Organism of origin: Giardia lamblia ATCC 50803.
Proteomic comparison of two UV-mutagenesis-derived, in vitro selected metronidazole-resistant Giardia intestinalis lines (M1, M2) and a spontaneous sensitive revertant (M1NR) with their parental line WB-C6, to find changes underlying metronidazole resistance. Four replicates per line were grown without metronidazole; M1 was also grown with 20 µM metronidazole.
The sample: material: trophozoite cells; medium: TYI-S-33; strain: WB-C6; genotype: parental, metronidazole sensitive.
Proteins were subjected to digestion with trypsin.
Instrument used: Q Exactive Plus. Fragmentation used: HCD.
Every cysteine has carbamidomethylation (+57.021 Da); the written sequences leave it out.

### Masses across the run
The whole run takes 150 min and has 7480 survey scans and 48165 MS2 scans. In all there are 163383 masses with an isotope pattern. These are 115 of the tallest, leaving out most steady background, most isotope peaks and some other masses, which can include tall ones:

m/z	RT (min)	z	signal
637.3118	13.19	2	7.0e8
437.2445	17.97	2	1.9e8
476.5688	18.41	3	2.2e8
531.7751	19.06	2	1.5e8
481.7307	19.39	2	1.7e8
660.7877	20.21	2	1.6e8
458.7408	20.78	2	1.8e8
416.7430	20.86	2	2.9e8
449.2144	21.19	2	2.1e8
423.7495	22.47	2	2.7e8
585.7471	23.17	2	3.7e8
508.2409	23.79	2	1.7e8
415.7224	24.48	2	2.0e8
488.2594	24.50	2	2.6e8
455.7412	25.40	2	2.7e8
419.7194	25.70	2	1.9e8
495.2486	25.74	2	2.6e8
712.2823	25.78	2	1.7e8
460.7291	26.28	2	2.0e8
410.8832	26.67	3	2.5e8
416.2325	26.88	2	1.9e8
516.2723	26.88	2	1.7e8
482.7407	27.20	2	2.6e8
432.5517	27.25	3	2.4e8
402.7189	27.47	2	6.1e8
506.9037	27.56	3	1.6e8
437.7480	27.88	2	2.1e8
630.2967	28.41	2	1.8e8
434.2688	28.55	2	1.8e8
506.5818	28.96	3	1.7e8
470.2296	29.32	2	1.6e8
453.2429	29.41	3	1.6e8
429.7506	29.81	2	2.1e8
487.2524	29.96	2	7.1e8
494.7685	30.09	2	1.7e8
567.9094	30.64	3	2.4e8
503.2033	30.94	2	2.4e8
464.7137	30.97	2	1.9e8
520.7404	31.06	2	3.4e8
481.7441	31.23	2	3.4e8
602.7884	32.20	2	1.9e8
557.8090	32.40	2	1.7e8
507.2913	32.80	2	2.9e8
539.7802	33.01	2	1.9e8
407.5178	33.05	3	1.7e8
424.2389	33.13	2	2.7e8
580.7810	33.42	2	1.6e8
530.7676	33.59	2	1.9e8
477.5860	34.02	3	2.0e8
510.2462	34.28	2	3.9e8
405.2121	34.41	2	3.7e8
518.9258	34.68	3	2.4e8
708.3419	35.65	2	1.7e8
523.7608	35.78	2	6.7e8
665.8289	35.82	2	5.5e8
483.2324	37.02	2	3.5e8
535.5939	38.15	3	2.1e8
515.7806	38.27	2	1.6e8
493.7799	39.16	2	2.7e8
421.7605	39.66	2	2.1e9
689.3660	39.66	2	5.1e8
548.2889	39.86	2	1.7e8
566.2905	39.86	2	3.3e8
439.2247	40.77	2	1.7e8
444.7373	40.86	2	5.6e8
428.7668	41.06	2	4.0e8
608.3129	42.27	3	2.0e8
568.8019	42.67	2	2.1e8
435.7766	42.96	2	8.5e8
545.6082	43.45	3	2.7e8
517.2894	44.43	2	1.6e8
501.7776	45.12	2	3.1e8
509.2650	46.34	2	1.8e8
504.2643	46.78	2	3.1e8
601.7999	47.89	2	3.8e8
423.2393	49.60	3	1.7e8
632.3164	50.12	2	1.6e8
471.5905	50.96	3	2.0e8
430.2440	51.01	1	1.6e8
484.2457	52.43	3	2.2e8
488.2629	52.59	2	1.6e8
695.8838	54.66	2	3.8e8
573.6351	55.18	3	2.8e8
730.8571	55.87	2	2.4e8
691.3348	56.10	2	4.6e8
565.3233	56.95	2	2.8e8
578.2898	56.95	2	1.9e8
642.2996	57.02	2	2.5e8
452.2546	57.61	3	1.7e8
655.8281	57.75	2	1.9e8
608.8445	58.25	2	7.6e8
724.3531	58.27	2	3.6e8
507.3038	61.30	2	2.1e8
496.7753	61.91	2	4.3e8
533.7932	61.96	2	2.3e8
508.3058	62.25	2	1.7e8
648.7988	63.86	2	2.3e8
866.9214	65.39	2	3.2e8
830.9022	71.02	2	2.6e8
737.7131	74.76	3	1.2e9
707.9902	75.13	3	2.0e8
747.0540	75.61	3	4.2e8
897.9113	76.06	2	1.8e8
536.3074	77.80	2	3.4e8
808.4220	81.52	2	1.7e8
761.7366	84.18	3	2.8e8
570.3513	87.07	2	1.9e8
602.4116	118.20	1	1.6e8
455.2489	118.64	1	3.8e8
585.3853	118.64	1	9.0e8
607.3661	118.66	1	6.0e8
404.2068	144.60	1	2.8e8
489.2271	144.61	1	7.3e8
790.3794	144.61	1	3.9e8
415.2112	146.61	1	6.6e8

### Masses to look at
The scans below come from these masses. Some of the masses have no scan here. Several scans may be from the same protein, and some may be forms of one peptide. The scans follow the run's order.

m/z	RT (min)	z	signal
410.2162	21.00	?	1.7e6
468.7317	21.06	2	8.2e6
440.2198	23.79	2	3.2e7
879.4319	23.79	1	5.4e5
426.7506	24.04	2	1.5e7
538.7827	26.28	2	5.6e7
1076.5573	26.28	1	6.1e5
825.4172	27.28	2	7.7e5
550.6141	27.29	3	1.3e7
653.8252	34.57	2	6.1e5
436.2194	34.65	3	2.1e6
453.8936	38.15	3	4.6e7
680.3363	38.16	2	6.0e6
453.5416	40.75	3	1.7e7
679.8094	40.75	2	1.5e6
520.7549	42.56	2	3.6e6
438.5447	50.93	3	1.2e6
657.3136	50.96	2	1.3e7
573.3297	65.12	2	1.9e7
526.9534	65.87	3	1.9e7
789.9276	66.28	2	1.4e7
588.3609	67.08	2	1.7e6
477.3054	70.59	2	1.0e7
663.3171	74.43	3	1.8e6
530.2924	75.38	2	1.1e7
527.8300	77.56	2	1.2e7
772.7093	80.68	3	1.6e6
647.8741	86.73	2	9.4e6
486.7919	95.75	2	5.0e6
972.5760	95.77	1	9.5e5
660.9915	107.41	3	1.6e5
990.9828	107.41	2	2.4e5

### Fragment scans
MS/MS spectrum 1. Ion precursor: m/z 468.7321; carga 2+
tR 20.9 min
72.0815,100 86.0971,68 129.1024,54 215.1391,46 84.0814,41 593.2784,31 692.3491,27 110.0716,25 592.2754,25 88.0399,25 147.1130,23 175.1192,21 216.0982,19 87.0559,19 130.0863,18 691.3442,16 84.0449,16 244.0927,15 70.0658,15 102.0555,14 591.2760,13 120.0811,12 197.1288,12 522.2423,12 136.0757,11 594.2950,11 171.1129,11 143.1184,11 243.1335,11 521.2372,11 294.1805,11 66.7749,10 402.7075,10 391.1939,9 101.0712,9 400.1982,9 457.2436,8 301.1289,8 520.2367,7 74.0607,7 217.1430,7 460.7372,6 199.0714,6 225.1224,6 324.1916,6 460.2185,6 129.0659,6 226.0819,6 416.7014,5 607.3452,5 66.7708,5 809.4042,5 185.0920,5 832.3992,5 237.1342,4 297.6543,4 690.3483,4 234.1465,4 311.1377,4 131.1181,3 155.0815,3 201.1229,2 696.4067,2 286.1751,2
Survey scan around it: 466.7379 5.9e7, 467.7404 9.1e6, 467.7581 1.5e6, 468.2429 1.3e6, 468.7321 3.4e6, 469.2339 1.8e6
Likeliest peptide: NEVHYFK (98%)
Protein: Dynamin (GL50803_0014373, E2RU04)
Peak labels:
72.0815	immonium V
129.1024	y1-H2O
84.0814	immonium K-NH3
110.0716	immonium H
147.1130	y1
216.0982	a2
87.0559	a1
130.0863	y1-NH3
84.0449	immonium E-H2O
244.0927	b2
102.0555	immonium E
120.0811	immonium F
136.0757	immonium Y
594.2950	y4
294.1805	y2
402.7075	y6-H2O++
400.1982	internal-VHY
457.2436	y3
460.2185	precursor-NH3++
226.0819	b2-H2O
297.6543	y4++

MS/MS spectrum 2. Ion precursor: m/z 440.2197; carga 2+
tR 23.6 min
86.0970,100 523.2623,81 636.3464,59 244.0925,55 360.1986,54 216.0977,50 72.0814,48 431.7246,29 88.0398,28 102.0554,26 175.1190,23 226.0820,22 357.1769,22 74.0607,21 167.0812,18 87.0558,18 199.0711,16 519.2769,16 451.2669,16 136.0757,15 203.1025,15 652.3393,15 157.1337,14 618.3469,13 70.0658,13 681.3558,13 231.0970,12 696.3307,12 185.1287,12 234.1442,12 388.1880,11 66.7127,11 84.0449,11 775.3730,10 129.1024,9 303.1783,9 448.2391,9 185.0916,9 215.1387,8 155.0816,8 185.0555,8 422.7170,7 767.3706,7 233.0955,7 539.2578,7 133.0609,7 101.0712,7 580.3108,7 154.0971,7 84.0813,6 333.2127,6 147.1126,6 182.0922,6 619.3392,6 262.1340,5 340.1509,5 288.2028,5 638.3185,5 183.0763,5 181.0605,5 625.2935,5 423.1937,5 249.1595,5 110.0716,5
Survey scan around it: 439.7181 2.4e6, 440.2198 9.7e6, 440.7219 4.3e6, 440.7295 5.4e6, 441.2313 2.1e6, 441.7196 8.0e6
Likeliest peptide: NELYGGAR (98%)
Protein: Dynamin (GL50803_0014373, E2RU04)
Peak labels:
86.0970	immonium L/I
523.2623	y5
636.3464	y6
244.0925	b2
360.1986	y4
216.0977	a2
102.0554	immonium E
175.1190	y1
226.0820	b2-H2O
357.1769	b3
87.0558	a1
136.0757	immonium Y
84.0449	immonium E-H2O
303.1783	y3
262.1340	y5++
340.1509	b3-NH3

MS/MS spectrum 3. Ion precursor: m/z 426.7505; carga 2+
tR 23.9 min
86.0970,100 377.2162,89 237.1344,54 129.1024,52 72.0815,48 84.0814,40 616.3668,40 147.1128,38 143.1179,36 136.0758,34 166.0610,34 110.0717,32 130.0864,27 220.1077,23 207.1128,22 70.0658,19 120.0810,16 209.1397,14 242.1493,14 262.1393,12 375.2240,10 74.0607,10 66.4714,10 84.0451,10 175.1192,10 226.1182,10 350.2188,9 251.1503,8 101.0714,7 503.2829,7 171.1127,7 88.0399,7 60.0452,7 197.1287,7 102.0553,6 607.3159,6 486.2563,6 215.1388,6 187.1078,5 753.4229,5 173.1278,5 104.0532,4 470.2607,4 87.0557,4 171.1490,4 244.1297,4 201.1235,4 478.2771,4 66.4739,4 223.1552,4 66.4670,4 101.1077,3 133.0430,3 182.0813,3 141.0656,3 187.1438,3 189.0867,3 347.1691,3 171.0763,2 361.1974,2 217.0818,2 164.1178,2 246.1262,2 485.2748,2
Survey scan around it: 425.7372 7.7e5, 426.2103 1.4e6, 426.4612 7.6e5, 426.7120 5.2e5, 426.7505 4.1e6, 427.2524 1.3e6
Likeliest peptide: VHLQLDK (99%)
Protein: Dynamin (GL50803_0014373, E2RU04)
Peak labels:
86.0970	immonium L/I
377.2162	y6++
237.1344	b2
129.1024	y1-H2O
72.0815	immonium V
84.0814	immonium K-NH3
616.3668	y5
147.1128	y1
110.0717	immonium H
130.0864	y1-NH3
209.1397	a2
242.1493	internal-LQ
262.1393	y2
375.2240	y3
84.0451	immonium Q-NH3
350.2188	b3
251.1503	internal-HL
101.0714	immonium Q
503.2829	y4
88.0399	immonium D
486.2563	y4-NH3
753.4229	y6
470.2607	internal-LQLD
244.1297	y2-H2O
478.2771	b4
223.1552	internal-HL-CO
101.1077	immonium K
485.2748	y4-H2O

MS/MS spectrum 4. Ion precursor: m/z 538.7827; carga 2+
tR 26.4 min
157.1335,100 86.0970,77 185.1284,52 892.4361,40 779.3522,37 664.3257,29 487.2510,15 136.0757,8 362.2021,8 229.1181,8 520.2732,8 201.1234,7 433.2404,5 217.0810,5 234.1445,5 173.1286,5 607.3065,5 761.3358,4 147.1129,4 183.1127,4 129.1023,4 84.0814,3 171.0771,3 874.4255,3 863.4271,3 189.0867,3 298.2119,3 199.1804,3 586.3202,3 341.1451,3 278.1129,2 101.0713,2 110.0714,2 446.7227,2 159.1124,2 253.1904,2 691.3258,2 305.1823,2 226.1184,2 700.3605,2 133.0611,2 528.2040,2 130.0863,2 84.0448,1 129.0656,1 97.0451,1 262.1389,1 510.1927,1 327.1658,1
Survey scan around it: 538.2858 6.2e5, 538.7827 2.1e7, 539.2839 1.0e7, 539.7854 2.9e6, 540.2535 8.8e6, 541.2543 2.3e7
Likeliest peptide: AILDGSSAGASK (99%)
Protein: Dynamin (GL50803_0014373, E2RU04)
Peak labels:
157.1335	a2
86.0970	immonium L/I
185.1284	b2
892.4361	y10
779.3522	y9
664.3257	y8
362.2021	y4
229.1181	internal-LD
520.2732	y6
201.1234	internal-LD-CO
433.2404	y5
234.1445	y2
607.3065	y7
761.3358	y9-H2O
147.1129	y1
129.1023	y1-H2O
84.0814	immonium K-NH3
874.4255	y10-H2O
298.2119	b3
101.0713	internal-AG-CO
446.7227	y10++
305.1823	y3
130.0863	y1-NH3
129.0656	internal-AG

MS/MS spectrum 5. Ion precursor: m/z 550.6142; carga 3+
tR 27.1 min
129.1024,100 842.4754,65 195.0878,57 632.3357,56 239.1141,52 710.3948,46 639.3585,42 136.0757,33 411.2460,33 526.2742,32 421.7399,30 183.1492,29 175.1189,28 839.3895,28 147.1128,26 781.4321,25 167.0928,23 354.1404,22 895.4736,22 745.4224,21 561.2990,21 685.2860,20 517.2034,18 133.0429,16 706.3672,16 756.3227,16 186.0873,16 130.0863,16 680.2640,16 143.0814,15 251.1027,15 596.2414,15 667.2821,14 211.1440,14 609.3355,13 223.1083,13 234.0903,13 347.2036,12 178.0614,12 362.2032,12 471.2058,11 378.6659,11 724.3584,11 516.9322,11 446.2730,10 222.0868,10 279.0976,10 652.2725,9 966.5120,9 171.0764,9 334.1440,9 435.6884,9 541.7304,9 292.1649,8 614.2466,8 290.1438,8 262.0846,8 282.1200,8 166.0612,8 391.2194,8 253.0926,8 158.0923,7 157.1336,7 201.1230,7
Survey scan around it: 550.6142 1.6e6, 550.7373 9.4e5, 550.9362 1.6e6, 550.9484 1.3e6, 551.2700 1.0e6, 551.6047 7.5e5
Likeliest peptide: THDYYKPLAAQSGAK (99%)
Protein: Dynamin (GL50803_0014373, E2RU04)
Peak labels:
129.1024	y1-H2O
842.4754	y9
632.3357	y7
239.1141	b2
136.0757	immonium Y
421.7399	y9++
147.1128	y1
354.1404	b3
745.4224	y8
561.2990	y6
517.2034	b4
706.3672	y13++
130.0863	y1-NH3
680.2640	b5
362.2032	y4
516.9322	y14+++
652.2725	a5
201.1230	y2-NH3
Likely co-fragmented peptide: CTDDYVTAR (2+), giving y1 175.1189, b2 262.0846, y3 347.2036, y4 446.2730, y5 609.3355, y6 724.3584, y7 839.3895

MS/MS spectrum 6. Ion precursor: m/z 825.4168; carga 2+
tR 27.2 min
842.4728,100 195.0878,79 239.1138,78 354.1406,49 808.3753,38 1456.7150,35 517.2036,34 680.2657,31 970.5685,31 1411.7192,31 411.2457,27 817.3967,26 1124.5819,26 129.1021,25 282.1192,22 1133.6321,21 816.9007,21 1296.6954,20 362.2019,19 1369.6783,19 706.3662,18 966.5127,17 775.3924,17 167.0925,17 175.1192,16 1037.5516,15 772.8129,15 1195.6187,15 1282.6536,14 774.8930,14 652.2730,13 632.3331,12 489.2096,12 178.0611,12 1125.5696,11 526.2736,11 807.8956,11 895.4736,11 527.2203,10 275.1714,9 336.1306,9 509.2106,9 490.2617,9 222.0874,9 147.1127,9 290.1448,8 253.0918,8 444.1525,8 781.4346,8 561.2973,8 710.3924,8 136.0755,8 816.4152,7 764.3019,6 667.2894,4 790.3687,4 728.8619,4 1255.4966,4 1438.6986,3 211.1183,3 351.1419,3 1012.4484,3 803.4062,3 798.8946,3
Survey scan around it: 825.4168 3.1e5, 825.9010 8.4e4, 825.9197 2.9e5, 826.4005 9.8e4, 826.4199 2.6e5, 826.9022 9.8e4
Same neutral mass as scan 5, in a different charge state and at about the same time. Recurring here: that scan's b4, b5, y1, y4, y6, y7, y9 and y13++.
Likeliest peptide: THDYYKPLAAQSGAK (99%)
Protein: Dynamin (GL50803_0014373, E2RU04)
Peak labels:
842.4728	y9
239.1138	b2
354.1406	b3
517.2036	b4
680.2657	b5
970.5685	y10
1411.7192	y13
817.3967	precursor-NH3++ isotope
129.1021	y1-H2O
1133.6321	y11
816.9007	precursor-NH3++
1296.6954	y12
362.2019	y4
706.3662	y13++
775.3924	y14++ isotope
774.8930	y14++
652.2730	a5
632.3331	y7
489.2096	a4
275.1714	y3
336.1306	b3-H2O
490.2617	y5
147.1127	y1
253.0918	internal-HD
561.2973	y6
136.0755	immonium Y
816.4152	precursor-H2O++
211.1183	a2

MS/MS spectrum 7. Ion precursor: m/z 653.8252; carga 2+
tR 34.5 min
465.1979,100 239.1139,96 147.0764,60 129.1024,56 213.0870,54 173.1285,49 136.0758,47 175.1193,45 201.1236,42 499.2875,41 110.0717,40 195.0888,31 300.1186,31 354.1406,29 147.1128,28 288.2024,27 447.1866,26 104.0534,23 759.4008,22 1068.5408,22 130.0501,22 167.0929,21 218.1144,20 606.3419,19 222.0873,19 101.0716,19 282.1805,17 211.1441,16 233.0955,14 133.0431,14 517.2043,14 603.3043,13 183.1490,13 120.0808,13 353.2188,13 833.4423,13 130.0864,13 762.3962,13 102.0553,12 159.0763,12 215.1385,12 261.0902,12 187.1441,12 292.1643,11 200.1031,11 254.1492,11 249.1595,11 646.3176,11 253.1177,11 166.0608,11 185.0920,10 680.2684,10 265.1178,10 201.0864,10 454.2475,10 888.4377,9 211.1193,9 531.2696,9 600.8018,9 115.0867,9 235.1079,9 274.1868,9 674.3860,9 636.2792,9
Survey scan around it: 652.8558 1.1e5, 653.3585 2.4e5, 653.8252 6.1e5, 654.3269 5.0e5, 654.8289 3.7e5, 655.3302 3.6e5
Compared with scan 6, this peptide measures about 343.18 Da lighter. The peaks in common include scan 6's b2, b3, b4 and b5. Moved by the same mass, divided by the ion's charge: scan 6's y5 to 147.0764 (y1 here), y6 to 218.1144 (y2 here), y9 to 499.2875 (y5 here), y13 to 1068.5408 (y9 here), y14++ to 603.3043 (y10++ here).
Likeliest peptide: THDYYKPLAAQ (99%)
Protein: Dynamin (GL50803_0014373, E2RU04)
Peak labels:
239.1139	b2
147.0764	y1
136.0758	immonium Y
499.2875	y5
110.0717	immonium H
354.1406	b3
1068.5408	y9
130.0501	y1-NH3
218.1144	y2
101.0716	immonium Q
282.1805	internal-PLA
517.2043	b4
603.3043	y10++
353.2188	internal-PLAA
200.1031	y2-H2O
680.2684	b5
201.0864	y2-NH3
211.1193	a2

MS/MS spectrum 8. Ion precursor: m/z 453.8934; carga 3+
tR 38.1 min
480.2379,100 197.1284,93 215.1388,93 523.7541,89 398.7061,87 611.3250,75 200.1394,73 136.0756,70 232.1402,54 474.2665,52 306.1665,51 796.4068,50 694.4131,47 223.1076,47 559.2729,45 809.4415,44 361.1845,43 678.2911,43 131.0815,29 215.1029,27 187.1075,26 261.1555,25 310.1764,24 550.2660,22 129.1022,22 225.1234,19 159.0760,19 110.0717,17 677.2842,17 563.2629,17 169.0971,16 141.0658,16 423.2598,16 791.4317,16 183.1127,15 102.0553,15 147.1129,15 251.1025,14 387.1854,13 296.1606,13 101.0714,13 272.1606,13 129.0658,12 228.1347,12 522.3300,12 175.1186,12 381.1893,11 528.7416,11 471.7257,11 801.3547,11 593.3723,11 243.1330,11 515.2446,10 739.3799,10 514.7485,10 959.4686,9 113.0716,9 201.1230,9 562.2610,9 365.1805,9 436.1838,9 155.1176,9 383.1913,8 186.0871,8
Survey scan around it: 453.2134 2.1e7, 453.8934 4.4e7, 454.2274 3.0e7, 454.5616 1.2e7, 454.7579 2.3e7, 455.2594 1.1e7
Likeliest peptide: ELASYGQHLEGR (99%)
Protein: Dynamin (GL50803_0014373, E2RU04)
Peak labels:
480.2379	y8++
215.1388	a2
523.7541	y9++
398.7061	y7++
611.3250	y5
136.0756	immonium Y
232.1402	y2
474.2665	y4
306.1665	y5++
796.4068	y7
223.1076	internal-SY-CO
559.2729	y10++
361.1845	y3
131.0815	internal-AS-CO
550.2660	y10-H2O++
225.1234	b2-H2O
159.0760	internal-AS
110.0717	immonium H
141.0658	internal-AS-H2O
102.0553	a1
251.1025	internal-SY
296.1606	b3-H2O
101.0714	immonium Q
272.1606	internal-LAS
175.1186	y1
471.7257	y8-NH3++
243.1330	b2
515.2446	y9-NH3++
739.3799	y6
514.7485	y9-H2O++
959.4686	y8
436.1838	internal-SYGQ
383.1913	b4-H2O
186.0871	internal-GQ
Likely co-fragmented peptide: VDTAVIYK (2+), giving y1 147.1129, b2 215.1029, y2 310.1764, b4 387.1854, y3 423.2598, y4 522.3300, y6 694.4131, y7 809.4415

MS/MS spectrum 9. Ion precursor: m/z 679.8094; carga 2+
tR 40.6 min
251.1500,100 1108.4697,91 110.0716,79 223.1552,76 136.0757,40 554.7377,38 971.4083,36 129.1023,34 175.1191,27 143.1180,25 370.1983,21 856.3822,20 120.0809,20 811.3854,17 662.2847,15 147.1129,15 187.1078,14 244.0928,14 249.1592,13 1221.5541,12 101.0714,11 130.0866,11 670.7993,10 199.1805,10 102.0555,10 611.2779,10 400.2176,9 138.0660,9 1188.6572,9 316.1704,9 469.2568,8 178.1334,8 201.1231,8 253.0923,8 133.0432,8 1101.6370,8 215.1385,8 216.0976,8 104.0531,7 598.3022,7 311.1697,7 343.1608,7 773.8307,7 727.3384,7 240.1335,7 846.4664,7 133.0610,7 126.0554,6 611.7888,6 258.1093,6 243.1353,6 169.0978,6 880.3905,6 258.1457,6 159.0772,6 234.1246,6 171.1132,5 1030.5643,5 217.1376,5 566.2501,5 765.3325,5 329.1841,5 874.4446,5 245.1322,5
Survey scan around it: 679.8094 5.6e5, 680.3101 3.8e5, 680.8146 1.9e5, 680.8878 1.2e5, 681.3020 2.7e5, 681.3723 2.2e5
Likeliest peptide: HLHDEEEFFR (99%)
Protein: Dynamin (GL50803_0014373, E2RU04)
Peak labels:
251.1500	b2
1108.4697	y8
110.0716	immonium H
223.1552	a2
554.7377	y8++
971.4083	y7
175.1191	y1
370.1983	b3-H2O
856.3822	y6
120.0809	immonium F
1221.5541	y9
670.7993	precursor-H2O++
102.0555	immonium E
611.2779	y9++
469.2568	y3
253.0923	internal-HD
598.3022	y4
727.3384	y5

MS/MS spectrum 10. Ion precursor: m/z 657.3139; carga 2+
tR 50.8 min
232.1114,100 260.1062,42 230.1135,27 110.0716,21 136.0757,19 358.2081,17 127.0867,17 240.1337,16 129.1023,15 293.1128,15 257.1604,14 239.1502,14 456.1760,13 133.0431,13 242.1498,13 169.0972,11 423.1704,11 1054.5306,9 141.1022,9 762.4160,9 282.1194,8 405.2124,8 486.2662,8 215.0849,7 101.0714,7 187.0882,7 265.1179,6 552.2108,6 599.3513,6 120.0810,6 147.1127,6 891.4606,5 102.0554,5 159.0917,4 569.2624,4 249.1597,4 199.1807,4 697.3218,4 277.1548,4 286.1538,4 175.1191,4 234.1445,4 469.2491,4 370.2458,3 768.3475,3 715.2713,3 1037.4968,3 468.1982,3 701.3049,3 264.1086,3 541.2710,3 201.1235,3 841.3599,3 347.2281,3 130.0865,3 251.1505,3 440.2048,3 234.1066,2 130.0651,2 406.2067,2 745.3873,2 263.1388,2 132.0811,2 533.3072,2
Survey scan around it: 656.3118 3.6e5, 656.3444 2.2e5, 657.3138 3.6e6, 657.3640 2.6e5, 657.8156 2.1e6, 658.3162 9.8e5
Likeliest peptide: CVYEYIQKPN (99%)
Protein: Dynamin (GL50803_0014373, E2RU04)
Peak labels:
232.1114	a2
260.1062	b2
230.1135	y2
136.0757	immonium Y
358.2081	y3
293.1128	internal-YE
257.1604	internal-QK
456.1760	internal-YEY
133.0431	a1
242.1498	internal-IQ
423.1704	b3
1054.5306	y8
762.4160	y6
405.2124	internal-YIQ
486.2662	y4
101.0714	immonium Q
265.1179	internal-YE-CO
552.2108	b4
599.3513	y5
891.4606	y7
102.0554	immonium E
569.2624	internal-YEYI
249.1597	internal-YI-CO
277.1548	internal-YI
370.2458	internal-IQK
715.2713	b5
1037.4968	y8-NH3
745.3873	y6-NH3
263.1388	internal-VY
533.3072	internal-YIQK

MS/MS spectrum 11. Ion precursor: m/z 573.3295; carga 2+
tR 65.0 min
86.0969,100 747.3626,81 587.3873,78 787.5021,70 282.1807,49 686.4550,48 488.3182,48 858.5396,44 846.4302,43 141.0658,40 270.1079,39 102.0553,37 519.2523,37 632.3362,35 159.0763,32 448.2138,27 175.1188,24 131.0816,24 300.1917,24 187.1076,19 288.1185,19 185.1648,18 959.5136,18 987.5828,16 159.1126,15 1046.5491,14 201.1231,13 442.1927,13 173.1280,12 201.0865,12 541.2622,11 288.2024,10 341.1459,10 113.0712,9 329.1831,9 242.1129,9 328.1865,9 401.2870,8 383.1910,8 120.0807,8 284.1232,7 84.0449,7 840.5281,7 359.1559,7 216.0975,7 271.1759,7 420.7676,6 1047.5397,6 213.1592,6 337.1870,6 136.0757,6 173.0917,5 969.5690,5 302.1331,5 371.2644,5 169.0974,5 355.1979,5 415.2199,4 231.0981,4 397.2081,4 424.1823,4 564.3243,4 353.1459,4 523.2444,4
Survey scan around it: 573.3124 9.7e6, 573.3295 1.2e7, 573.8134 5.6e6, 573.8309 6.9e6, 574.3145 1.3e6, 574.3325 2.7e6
Likeliest peptide: GTEATVVSILR (99%)
Protein: Dynamin (GL50803_0014373, E2RU04)
Peak labels:
86.0969	immonium L/I
587.3873	y5
787.5021	y7
686.4550	y6
488.3182	y4
858.5396	y8
141.0658	b2-H2O
270.1079	b3-H2O
102.0553	immonium E
159.0763	b2
175.1188	y1
131.0816	a2
288.1185	b3
987.5828	y9
201.1231	internal-TV
442.1927	b5-H2O
173.1280	internal-TV-CO
201.0865	internal-EA
541.2622	b6-H2O
288.2024	y2
341.1459	b4-H2O
401.2870	y3
284.1232	internal-TEA-H2O
84.0449	immonium E-H2O
840.5281	y8-H2O
359.1559	b4
271.1759	y2-NH3
420.7676	y8-H2O++
173.0917	internal-AT
969.5690	y9-H2O
302.1331	internal-TEA
231.0981	internal-TE
564.3243	precursor-H2O++
Likely co-fragmented peptide: VSLVDLAGSER (2+), giving b2 187.1076, b3 300.1917, y4 448.2138, y5 519.2523, y6 632.3362, y7 747.3626, y8 846.4302, y9 959.5136, y10 1046.5491

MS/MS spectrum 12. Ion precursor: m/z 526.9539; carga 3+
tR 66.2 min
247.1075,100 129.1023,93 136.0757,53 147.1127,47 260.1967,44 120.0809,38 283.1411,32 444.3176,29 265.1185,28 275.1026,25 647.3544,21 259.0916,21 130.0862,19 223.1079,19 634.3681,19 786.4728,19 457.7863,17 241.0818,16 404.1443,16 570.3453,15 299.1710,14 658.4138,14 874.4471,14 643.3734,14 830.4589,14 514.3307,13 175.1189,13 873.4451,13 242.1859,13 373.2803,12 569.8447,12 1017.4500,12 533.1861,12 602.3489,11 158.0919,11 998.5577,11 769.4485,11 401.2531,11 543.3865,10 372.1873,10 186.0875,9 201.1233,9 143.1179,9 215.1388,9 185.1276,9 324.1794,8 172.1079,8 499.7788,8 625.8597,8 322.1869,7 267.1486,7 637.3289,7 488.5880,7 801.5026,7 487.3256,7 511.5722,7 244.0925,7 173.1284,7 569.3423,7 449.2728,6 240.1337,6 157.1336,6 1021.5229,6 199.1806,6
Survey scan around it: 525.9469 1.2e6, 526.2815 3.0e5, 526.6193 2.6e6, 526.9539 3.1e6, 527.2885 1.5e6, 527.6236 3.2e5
Likeliest peptide: NALPGQPADIDVQIK (98%)
Protein: Dynamin (GL50803_0014373, E2RU04)
Peak labels:
129.1023	y1-H2O
147.1127	y1
260.1967	y2
130.0862	y1-NH3
299.1710	b3
830.4589	y7
242.1859	y2-H2O
602.3489	y5
158.0919	a2
998.5577	y9
186.0875	b2
499.7788	y9++
487.3256	y4
Likely co-fragmented peptide: EYEELKQDVAILK (3+), giving y3 373.2803, y4 444.3176, y5 543.3865, y6 658.4138, y7 786.4728

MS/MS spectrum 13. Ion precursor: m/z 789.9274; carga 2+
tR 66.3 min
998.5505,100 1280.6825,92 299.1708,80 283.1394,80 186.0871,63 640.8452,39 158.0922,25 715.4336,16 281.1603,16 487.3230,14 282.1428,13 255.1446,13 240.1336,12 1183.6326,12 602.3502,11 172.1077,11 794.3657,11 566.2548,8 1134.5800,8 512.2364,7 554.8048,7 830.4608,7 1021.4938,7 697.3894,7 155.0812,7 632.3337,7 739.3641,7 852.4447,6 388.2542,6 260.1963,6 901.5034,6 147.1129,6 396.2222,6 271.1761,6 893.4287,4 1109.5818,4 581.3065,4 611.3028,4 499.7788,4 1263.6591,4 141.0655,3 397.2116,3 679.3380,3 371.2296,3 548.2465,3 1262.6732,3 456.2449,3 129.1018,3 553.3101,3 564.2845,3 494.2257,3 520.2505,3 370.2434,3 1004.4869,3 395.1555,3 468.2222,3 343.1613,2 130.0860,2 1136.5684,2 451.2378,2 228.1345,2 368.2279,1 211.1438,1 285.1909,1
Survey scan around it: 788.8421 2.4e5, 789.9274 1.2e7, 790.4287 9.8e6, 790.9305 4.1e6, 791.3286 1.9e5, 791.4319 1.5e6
Same neutral mass as scan 12, at another charge and at about the same time. Recurring here: scan 12's b3, y1, y2, y4, y5, y7, y9 and y9++.
Likeliest peptide: NALPGQPADIDVQIK (99%)
Protein: Dynamin (GL50803_0014373, E2RU04)
Peak labels:
998.5505	y9
1280.6825	y12
299.1708	b3
283.1394	internal-PGQ
186.0871	b2
640.8452	y12++
158.0922	a2
715.4336	y6
281.1603	b3-H2O
487.3230	y4
282.1428	b3-NH3
1183.6326	y11
602.3502	y5
566.2548	internal-PGQPAD
512.2364	internal-PADID
554.8048	y10-H2O++
830.4608	y7
697.3894	y13++
155.0812	internal-PG
632.3337	y12-NH3++
388.2542	y3
260.1963	y2
901.5034	y8
147.1129	y1
396.2222	b4
271.1761	a3
1109.5818	y10-NH3
581.3065	b6
611.3028	internal-PADIDV
499.7788	y9++
1263.6591	y12-NH3
371.2296	y3-NH3
1262.6732	y12-H2O
456.2449	internal-IDVQ
129.1018	y1-H2O
553.3101	a6
370.2434	y3-H2O
343.1613	internal-DVQ
130.0860	y1-NH3
228.1345	internal-VQ
368.2279	a4
211.1438	internal-LP

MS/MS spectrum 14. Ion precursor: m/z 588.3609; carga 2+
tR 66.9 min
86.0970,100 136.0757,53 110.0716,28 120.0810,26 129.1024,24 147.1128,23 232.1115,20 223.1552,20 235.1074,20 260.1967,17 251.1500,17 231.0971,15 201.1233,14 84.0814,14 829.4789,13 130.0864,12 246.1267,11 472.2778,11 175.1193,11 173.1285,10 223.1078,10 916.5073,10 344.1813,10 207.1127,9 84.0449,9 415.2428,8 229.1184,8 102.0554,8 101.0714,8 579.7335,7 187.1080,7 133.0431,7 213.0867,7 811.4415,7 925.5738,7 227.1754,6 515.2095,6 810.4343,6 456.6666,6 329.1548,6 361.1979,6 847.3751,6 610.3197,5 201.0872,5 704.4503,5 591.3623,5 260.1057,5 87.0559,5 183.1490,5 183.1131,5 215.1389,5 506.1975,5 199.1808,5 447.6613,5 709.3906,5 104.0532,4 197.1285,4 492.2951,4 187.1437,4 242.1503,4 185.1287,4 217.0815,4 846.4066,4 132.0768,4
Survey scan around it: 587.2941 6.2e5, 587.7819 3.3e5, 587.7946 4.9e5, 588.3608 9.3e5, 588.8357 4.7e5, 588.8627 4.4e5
Likeliest peptide: HIQIVLPDLK (99%)
Protein: Dynamin (GL50803_0014373, E2RU04)
Peak labels:
86.0970	immonium L/I
110.0716	immonium H
129.1024	y1-H2O
147.1128	y1
223.1552	a2
260.1967	y2
251.1500	b2
84.0814	immonium K-NH3
130.0864	y1-NH3
472.2778	y4
84.0449	immonium Q-NH3
101.0714	immonium Q
925.5738	y8
361.1979	b3-H2O
704.4503	b6
591.3623	b5
492.2951	b4

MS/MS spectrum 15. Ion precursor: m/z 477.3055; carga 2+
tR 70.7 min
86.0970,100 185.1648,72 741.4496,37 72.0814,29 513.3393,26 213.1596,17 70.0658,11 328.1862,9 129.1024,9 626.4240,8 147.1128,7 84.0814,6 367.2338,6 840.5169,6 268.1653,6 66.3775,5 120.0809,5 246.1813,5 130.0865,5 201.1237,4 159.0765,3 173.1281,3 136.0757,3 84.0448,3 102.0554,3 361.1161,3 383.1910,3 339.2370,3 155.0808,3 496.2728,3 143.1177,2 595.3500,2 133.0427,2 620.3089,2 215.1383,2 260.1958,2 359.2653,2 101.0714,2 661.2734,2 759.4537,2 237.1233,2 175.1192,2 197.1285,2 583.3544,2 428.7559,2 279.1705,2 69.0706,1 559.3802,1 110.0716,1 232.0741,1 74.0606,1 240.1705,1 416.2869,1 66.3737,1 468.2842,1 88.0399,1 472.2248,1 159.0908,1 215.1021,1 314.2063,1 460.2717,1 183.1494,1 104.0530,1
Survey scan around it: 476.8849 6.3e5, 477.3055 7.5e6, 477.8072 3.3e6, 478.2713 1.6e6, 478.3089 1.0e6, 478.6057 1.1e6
Likeliest peptide: LVDLPGLVK (99%)
Protein: Dynamin (GL50803_0014373, E2RU04)
Peak labels:
86.0970	immonium L/I
185.1648	a2
741.4496	y7
72.0814	immonium V
513.3393	y5
213.1596	b2
70.0658	immonium P
328.1862	b3
129.1024	y1-H2O
626.4240	y6
147.1128	y1
84.0814	immonium K-NH3
367.2338	internal-PGLV
840.5169	y8
268.1653	internal-LPG
246.1813	y2
130.0865	y1-NH3
383.1910	internal-DLPG
155.0808	internal-PG
595.3500	b6
359.2653	y3
416.2869	y4
88.0399	immonium D
215.1021	internal-VD

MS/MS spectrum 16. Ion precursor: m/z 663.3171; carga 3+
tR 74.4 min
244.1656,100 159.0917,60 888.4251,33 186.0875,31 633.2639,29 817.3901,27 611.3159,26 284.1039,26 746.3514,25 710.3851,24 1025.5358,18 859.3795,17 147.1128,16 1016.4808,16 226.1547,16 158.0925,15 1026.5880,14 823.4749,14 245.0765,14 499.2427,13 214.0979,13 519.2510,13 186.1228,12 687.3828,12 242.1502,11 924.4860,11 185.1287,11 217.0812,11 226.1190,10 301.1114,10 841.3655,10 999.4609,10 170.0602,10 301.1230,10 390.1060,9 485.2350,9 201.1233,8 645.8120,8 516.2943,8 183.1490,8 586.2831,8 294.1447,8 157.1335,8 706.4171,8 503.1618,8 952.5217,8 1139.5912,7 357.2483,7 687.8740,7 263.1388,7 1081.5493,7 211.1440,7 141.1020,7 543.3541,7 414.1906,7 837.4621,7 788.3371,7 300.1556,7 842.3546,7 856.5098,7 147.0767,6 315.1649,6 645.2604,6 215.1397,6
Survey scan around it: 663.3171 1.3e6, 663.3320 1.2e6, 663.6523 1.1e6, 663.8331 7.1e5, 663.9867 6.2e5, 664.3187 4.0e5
Likeliest peptide: NADLATSDALQAAINCDPK (99%)
Protein: Dynamin (GL50803_0014373, E2RU04)
Peak labels:
244.1656	y2
888.4251	y8
186.0875	b2
633.2639	y5
817.3901	y7
746.3514	y6
859.3795	b9
147.1128	y1
1016.4808	y9
226.1547	y2-H2O
158.0925	a2
242.1502	internal-LQ
185.1287	internal-LA
301.1114	b3
841.3655	b9-H2O
999.4609	y9-NH3
390.1060	internal-NCD
485.2350	b5
586.2831	b6
157.1335	internal-LA-CO
788.3371	b8
300.1556	internal-ADL
842.3546	b9-NH3

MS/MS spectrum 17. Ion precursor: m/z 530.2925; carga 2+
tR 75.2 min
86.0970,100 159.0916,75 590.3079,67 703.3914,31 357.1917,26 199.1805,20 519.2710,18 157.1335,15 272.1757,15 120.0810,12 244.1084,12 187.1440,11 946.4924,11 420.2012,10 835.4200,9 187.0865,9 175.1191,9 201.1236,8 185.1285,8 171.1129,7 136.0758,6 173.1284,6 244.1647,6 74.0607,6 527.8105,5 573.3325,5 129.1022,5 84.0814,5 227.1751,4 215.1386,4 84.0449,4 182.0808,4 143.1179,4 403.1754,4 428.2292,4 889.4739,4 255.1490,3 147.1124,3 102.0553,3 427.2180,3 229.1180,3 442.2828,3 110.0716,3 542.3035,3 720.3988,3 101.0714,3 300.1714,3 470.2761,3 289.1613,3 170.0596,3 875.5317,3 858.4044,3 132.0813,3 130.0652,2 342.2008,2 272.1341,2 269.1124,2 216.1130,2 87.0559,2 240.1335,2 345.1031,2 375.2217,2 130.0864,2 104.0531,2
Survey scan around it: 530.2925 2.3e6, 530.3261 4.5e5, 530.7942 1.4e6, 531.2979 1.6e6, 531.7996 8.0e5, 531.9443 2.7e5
Likeliest peptide: LGWIAVMNR (99%)
Protein: Dynamin (GL50803_0014373, E2RU04)
Peak labels:
86.0970	immonium L/I
159.0916	immonium W
590.3079	y5
703.3914	y6
357.1917	b3
519.2710	y4
157.1335	internal-IA-CO
272.1757	internal-WI-CO
244.1084	internal-GW
946.4924	y8
420.2012	y3
175.1191	y1
185.1285	internal-IA
171.1129	b2
143.1179	a2
403.1754	y3-NH3
428.2292	internal-GWIA
889.4739	y7
442.2828	a4
300.1714	internal-WI
470.2761	b4
289.1613	y2
272.1341	y2-NH3
216.1130	internal-GW-CO
87.0559	immonium N
104.0531	immonium M

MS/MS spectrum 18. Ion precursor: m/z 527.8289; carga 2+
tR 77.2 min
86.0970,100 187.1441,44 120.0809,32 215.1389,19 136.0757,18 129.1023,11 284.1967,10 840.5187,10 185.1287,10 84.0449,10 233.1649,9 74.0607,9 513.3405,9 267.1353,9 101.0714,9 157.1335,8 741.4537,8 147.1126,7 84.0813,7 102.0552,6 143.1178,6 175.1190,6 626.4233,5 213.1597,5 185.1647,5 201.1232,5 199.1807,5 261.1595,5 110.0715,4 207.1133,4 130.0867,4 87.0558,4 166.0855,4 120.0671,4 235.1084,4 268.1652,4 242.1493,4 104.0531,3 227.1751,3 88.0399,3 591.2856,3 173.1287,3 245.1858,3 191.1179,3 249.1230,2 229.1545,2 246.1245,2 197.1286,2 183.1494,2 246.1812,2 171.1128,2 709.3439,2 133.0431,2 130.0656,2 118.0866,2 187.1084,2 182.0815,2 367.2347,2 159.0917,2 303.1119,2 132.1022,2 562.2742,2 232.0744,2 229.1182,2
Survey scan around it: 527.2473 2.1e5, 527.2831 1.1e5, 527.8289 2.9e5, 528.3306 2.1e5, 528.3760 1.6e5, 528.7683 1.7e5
Against scan 15, this peptide measures about 101.05 Da heavier. Recurring here: scan 15's y1, y2, y5, y6, y7 and y8.
Likeliest peptide: TLVDLPGLVK (99%)
Protein: Dynamin (GL50803_0014373, E2RU04)
Peak labels:
86.0970	immonium L/I
187.1441	a2
215.1389	b2
129.1023	y1-H2O
840.5187	y8
74.0607	a1
513.3405	y5
741.4537	y7
147.1126	y1
84.0813	immonium K-NH3
143.1178	internal-GL-CO
626.4233	y6
213.1597	internal-LV
185.1647	internal-LV-CO
201.1232	internal-DL-CO
130.0867	y1-NH3
268.1652	internal-LPG
88.0399	immonium D
229.1545	y2-NH3
197.1286	b2-H2O
246.1812	y2
171.1128	internal-GL
367.2347	internal-PGLV
229.1182	internal-DL

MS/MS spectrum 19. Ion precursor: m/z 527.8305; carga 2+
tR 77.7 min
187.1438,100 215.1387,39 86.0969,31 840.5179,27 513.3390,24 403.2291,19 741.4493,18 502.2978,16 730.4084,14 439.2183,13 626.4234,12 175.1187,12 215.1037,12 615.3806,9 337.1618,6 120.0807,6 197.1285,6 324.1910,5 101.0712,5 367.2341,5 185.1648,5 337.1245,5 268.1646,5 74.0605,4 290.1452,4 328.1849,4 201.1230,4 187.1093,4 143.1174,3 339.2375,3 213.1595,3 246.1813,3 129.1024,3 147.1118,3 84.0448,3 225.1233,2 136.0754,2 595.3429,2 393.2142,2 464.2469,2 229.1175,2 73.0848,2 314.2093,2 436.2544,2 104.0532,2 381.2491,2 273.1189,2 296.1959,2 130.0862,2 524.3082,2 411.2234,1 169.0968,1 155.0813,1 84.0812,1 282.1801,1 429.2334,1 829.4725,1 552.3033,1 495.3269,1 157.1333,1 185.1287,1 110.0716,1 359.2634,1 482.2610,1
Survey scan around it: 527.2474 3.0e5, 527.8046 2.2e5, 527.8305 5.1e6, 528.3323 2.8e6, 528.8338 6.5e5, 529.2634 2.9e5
The same precursor as scan 18. Recurring here: that scan's b2, y1, y2, y5, y6, y7 and y8.
Likeliest peptide: TLVDLPGLVK (99%)
Protein: Dynamin (GL50803_0014373, E2RU04)
Peak labels:
187.1438	a2
215.1387	b2
86.0969	immonium L/I
840.5179	y8
513.3390	y5
741.4493	y7
626.4234	y6
215.1037	internal-VD
197.1285	b2-H2O
367.2341	internal-PGLV
185.1648	internal-LV-CO
268.1646	internal-LPG
74.0605	a1
328.1849	internal-LVD
201.1230	internal-DL-CO
187.1093	internal-VD-CO
213.1595	internal-LV
246.1813	y2
129.1024	y1-H2O
147.1118	y1
229.1175	internal-DL
314.2093	b3
381.2491	internal-LPGL
296.1959	b3-H2O
130.0862	y1-NH3
524.3082	b5-H2O
411.2234	b4-H2O
155.0813	internal-PG
84.0812	immonium K-NH3
429.2334	b4
359.2634	y3

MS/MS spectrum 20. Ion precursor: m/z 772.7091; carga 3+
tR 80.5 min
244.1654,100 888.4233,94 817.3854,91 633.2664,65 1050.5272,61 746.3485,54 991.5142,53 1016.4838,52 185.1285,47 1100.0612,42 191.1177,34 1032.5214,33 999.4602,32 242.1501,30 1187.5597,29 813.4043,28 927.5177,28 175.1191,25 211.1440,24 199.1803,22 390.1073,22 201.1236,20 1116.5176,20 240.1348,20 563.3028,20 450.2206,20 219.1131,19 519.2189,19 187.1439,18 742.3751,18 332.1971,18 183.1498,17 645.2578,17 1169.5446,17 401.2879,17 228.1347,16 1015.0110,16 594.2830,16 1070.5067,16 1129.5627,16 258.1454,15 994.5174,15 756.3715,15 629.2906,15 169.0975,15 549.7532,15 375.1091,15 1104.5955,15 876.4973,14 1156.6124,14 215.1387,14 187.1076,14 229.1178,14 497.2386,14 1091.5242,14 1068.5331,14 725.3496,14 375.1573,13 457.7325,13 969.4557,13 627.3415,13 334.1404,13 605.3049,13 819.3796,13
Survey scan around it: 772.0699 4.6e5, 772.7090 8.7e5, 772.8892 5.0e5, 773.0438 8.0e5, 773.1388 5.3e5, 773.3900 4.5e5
Against scan 16, this peptide measures about 328.18 Da heavier. Recurring here: scan 16's y2, y5, y6, y7, y8 and y9. Shifted by that mass: scan 16's b3 to 629.2906 (b7 here), b5 to 813.4043 (b9 here), b8 to 1116.5176 (b12 here), b9 to 1187.5597 (b13 here).
Likeliest peptide: VSAANADLATSDALQAAINCDPK (99%)
Protein: Dynamin (GL50803_0014373, E2RU04)
Peak labels:
244.1654	y2
888.4233	y8
817.3854	y7
633.2664	y5
746.3485	y6
1016.4838	y9
185.1285	internal-LA
999.4602	y9-NH3
242.1501	internal-LQ
1187.5597	b13
813.4043	b9
390.1073	internal-NCD
201.1236	internal-DL-CO
1116.5176	b12
240.1348	b3-H2O
519.2189	y4
742.3751	b8
1169.5446	b13-H2O
228.1347	internal-IN
1129.5627	y10
258.1454	b3
629.2906	b7
169.0975	b2-H2O
187.1076	b2
229.1178	internal-DL
497.2386	b6-NH3
725.3496	b8-NH3

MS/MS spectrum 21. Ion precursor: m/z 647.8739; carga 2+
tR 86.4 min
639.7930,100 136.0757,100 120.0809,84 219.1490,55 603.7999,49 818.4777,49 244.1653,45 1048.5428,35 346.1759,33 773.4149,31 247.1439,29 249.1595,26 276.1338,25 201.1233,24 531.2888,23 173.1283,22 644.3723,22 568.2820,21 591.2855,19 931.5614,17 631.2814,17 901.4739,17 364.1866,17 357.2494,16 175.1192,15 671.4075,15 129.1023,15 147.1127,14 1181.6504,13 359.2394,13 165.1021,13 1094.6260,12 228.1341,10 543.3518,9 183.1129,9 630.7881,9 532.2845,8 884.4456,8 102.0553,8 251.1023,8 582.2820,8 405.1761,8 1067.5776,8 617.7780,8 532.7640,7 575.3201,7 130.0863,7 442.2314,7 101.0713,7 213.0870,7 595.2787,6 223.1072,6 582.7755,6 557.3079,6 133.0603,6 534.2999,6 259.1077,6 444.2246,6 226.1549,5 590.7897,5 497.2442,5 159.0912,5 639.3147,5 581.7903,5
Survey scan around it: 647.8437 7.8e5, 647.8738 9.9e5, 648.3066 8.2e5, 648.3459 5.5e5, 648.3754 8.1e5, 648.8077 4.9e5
Likeliest peptide: ISYIFQSVLPK (99%)
Protein: Dynamin (GL50803_0014373, E2RU04)
Peak labels:
136.0757	immonium Y
120.0809	immonium F
818.4777	y7
244.1653	y2
346.1759	b3-H2O
276.1338	internal-FQ
201.1233	b2
173.1283	a2
931.5614	y8
364.1866	b3
357.2494	y3
671.4075	y6
129.1023	y1-H2O
147.1127	y1
1181.6504	y10
1094.6260	y9
543.3518	y5
183.1129	b2-H2O
251.1023	internal-SY
130.0863	y1-NH3
101.0713	immonium Q
223.1072	internal-SY-CO
226.1549	y2-H2O

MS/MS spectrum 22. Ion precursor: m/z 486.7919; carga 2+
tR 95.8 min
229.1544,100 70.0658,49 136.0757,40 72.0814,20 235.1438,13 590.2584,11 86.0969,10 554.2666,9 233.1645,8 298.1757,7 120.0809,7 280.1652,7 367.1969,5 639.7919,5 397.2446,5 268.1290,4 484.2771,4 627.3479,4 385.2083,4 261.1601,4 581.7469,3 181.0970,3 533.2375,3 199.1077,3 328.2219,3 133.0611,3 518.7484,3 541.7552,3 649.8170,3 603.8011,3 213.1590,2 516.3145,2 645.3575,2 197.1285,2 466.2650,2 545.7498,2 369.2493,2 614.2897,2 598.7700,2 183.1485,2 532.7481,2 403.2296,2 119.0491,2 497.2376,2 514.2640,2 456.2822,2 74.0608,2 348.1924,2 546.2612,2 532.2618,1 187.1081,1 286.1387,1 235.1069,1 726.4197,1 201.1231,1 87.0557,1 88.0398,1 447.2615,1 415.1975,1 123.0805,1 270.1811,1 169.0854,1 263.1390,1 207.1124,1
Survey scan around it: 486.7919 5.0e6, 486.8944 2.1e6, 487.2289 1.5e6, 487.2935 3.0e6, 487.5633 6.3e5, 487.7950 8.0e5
Likeliest peptide: LFSPTVVPL (90%)
Protein: Dynamin (GL50803_0014373, E2RU04)
Peak labels:
229.1544	y2
70.0658	immonium P
72.0814	immonium V
86.0969	immonium L/I
233.1645	a2
298.1757	internal-PTV
120.0809	immonium F
280.1652	internal-PTV-H2O
397.2446	internal-PTVV
268.1290	internal-SPT-H2O
627.3479	b6-H2O
385.2083	internal-SPTV
261.1601	b2
181.0970	internal-PT-H2O
199.1077	internal-PT
328.2219	y3
645.3575	b6
197.1285	internal-VP
74.0608	immonium T
348.1924	b3
286.1387	internal-SPT
235.1069	internal-FS
726.4197	b7-H2O
201.1231	internal-TV
207.1124	internal-FS-CO

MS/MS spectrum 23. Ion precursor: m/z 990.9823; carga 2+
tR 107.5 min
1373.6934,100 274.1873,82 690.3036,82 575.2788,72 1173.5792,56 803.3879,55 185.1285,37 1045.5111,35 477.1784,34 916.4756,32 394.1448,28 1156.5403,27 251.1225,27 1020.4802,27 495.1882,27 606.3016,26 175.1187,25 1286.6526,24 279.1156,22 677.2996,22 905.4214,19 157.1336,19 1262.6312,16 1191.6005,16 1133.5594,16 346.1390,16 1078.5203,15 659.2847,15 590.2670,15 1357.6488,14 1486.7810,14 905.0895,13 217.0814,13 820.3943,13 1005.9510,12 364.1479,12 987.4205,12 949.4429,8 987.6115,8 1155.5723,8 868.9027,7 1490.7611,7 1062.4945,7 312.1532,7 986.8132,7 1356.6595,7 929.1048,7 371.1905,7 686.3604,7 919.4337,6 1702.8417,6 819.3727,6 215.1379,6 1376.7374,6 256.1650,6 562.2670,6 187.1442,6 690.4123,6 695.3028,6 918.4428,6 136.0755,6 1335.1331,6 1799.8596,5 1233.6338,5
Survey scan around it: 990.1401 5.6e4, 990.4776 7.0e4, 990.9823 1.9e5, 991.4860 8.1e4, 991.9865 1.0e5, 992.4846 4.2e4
Likeliest peptide: MFDTISIQEILN[Deamidated]GEDVR (99%)
Protein: Dynamin (GL50803_0014373, E2RU04)
Peak labels:
1373.6934	y12
274.1873	y2
690.3036	y6
575.2788	y5
1173.5792	y10
803.3879	y7
1045.5111	y9
477.1784	b4-H2O
916.4756	y8
394.1448	b3
1156.5403	y10-NH3
251.1225	a2
495.1882	b4
175.1187	y1
1286.6526	y11
279.1156	b2
677.2996	b6-H2O
346.1390	internal-FDT-H2O
590.2670	b5-H2O
1486.7810	y13
217.0814	internal-DT
364.1479	internal-FDT
1155.5723	y10-H2O
1356.6595	y12-NH3
371.1905	internal-IQE
919.4337	b8-NH3
1702.8417	y15
215.1379	internal-TI
187.1442	internal-TI-CO
695.3028	b6
918.4428	b8-H2O

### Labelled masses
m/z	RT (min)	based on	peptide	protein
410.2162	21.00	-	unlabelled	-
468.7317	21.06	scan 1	NEVHYFK	Dynamin (E2RU04)
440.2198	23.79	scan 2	NELYGGAR	Dynamin (E2RU04)
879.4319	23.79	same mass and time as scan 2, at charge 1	NELYGGAR	Dynamin (E2RU04)
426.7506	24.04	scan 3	VHLQLDK	Dynamin (E2RU04)
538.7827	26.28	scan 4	AILDGSSAGASK	Dynamin (E2RU04)
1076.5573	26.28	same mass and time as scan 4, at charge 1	AILDGSSAGASK	Dynamin (E2RU04)
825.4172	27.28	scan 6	THDYYKPLAAQSGAK	Dynamin (E2RU04)
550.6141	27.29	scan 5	THDYYKPLAAQSGAK	Dynamin (E2RU04)
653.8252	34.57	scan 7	THDYYKPLAAQ	Dynamin (E2RU04)
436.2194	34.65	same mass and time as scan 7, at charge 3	THDYYKPLAAQ	Dynamin (E2RU04)
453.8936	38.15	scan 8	ELASYGQHLEGR	Dynamin (E2RU04)
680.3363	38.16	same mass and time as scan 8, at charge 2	ELASYGQHLEGR	Dynamin (E2RU04)
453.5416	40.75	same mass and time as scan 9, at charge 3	HLHDEEEFFR	Dynamin (E2RU04)
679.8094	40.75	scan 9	HLHDEEEFFR	Dynamin (E2RU04)
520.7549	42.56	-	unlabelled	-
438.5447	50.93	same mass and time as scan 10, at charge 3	CVYEYIQKPN	Dynamin (E2RU04)
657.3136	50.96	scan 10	CVYEYIQKPN	Dynamin (E2RU04)
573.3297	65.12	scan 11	GTEATVVSILR	Dynamin (E2RU04)
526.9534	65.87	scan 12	NALPGQPADIDVQIK	Dynamin (E2RU04)
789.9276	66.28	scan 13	NALPGQPADIDVQIK	Dynamin (E2RU04)
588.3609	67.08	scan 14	HIQIVLPDLK	Dynamin (E2RU04)
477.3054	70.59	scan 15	LVDLPGLVK	Dynamin (E2RU04)
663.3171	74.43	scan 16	NADLATSDALQAAINCDPK	Dynamin (E2RU04)
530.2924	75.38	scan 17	LGWIAVMNR	Dynamin (E2RU04)
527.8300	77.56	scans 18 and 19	TLVDLPGLVK	Dynamin (E2RU04)
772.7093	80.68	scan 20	VSAANADLATSDALQAAINCDPK	Dynamin (E2RU04)
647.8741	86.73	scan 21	ISYIFQSVLPK	Dynamin (E2RU04)
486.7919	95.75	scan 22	LFSPTVVPL	Dynamin (E2RU04)
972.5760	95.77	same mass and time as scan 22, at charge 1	LFSPTVVPL	Dynamin (E2RU04)
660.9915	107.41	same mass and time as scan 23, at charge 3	MFDTISIQEILN[Deamidated]GEDVR	Dynamin (E2RU04)
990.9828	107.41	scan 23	MFDTISIQEILN[Deamidated]GEDVR	Dynamin (E2RU04)

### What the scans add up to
- Scans 1, 2, 3, 4, 5, 6, 7, 8, 9, 10, 11, 12, 13, 14, 15, 16, 17, 18, 19, 20, 21, 22 and 23: 20 peptides of Dynamin (GL50803_0014373, E2RU04). These scans cover residues 136-169, 171-180, 186-208, 225-251, 265-289, 302-311, 314-320, 324-335 and 355-402 of its 732 residues.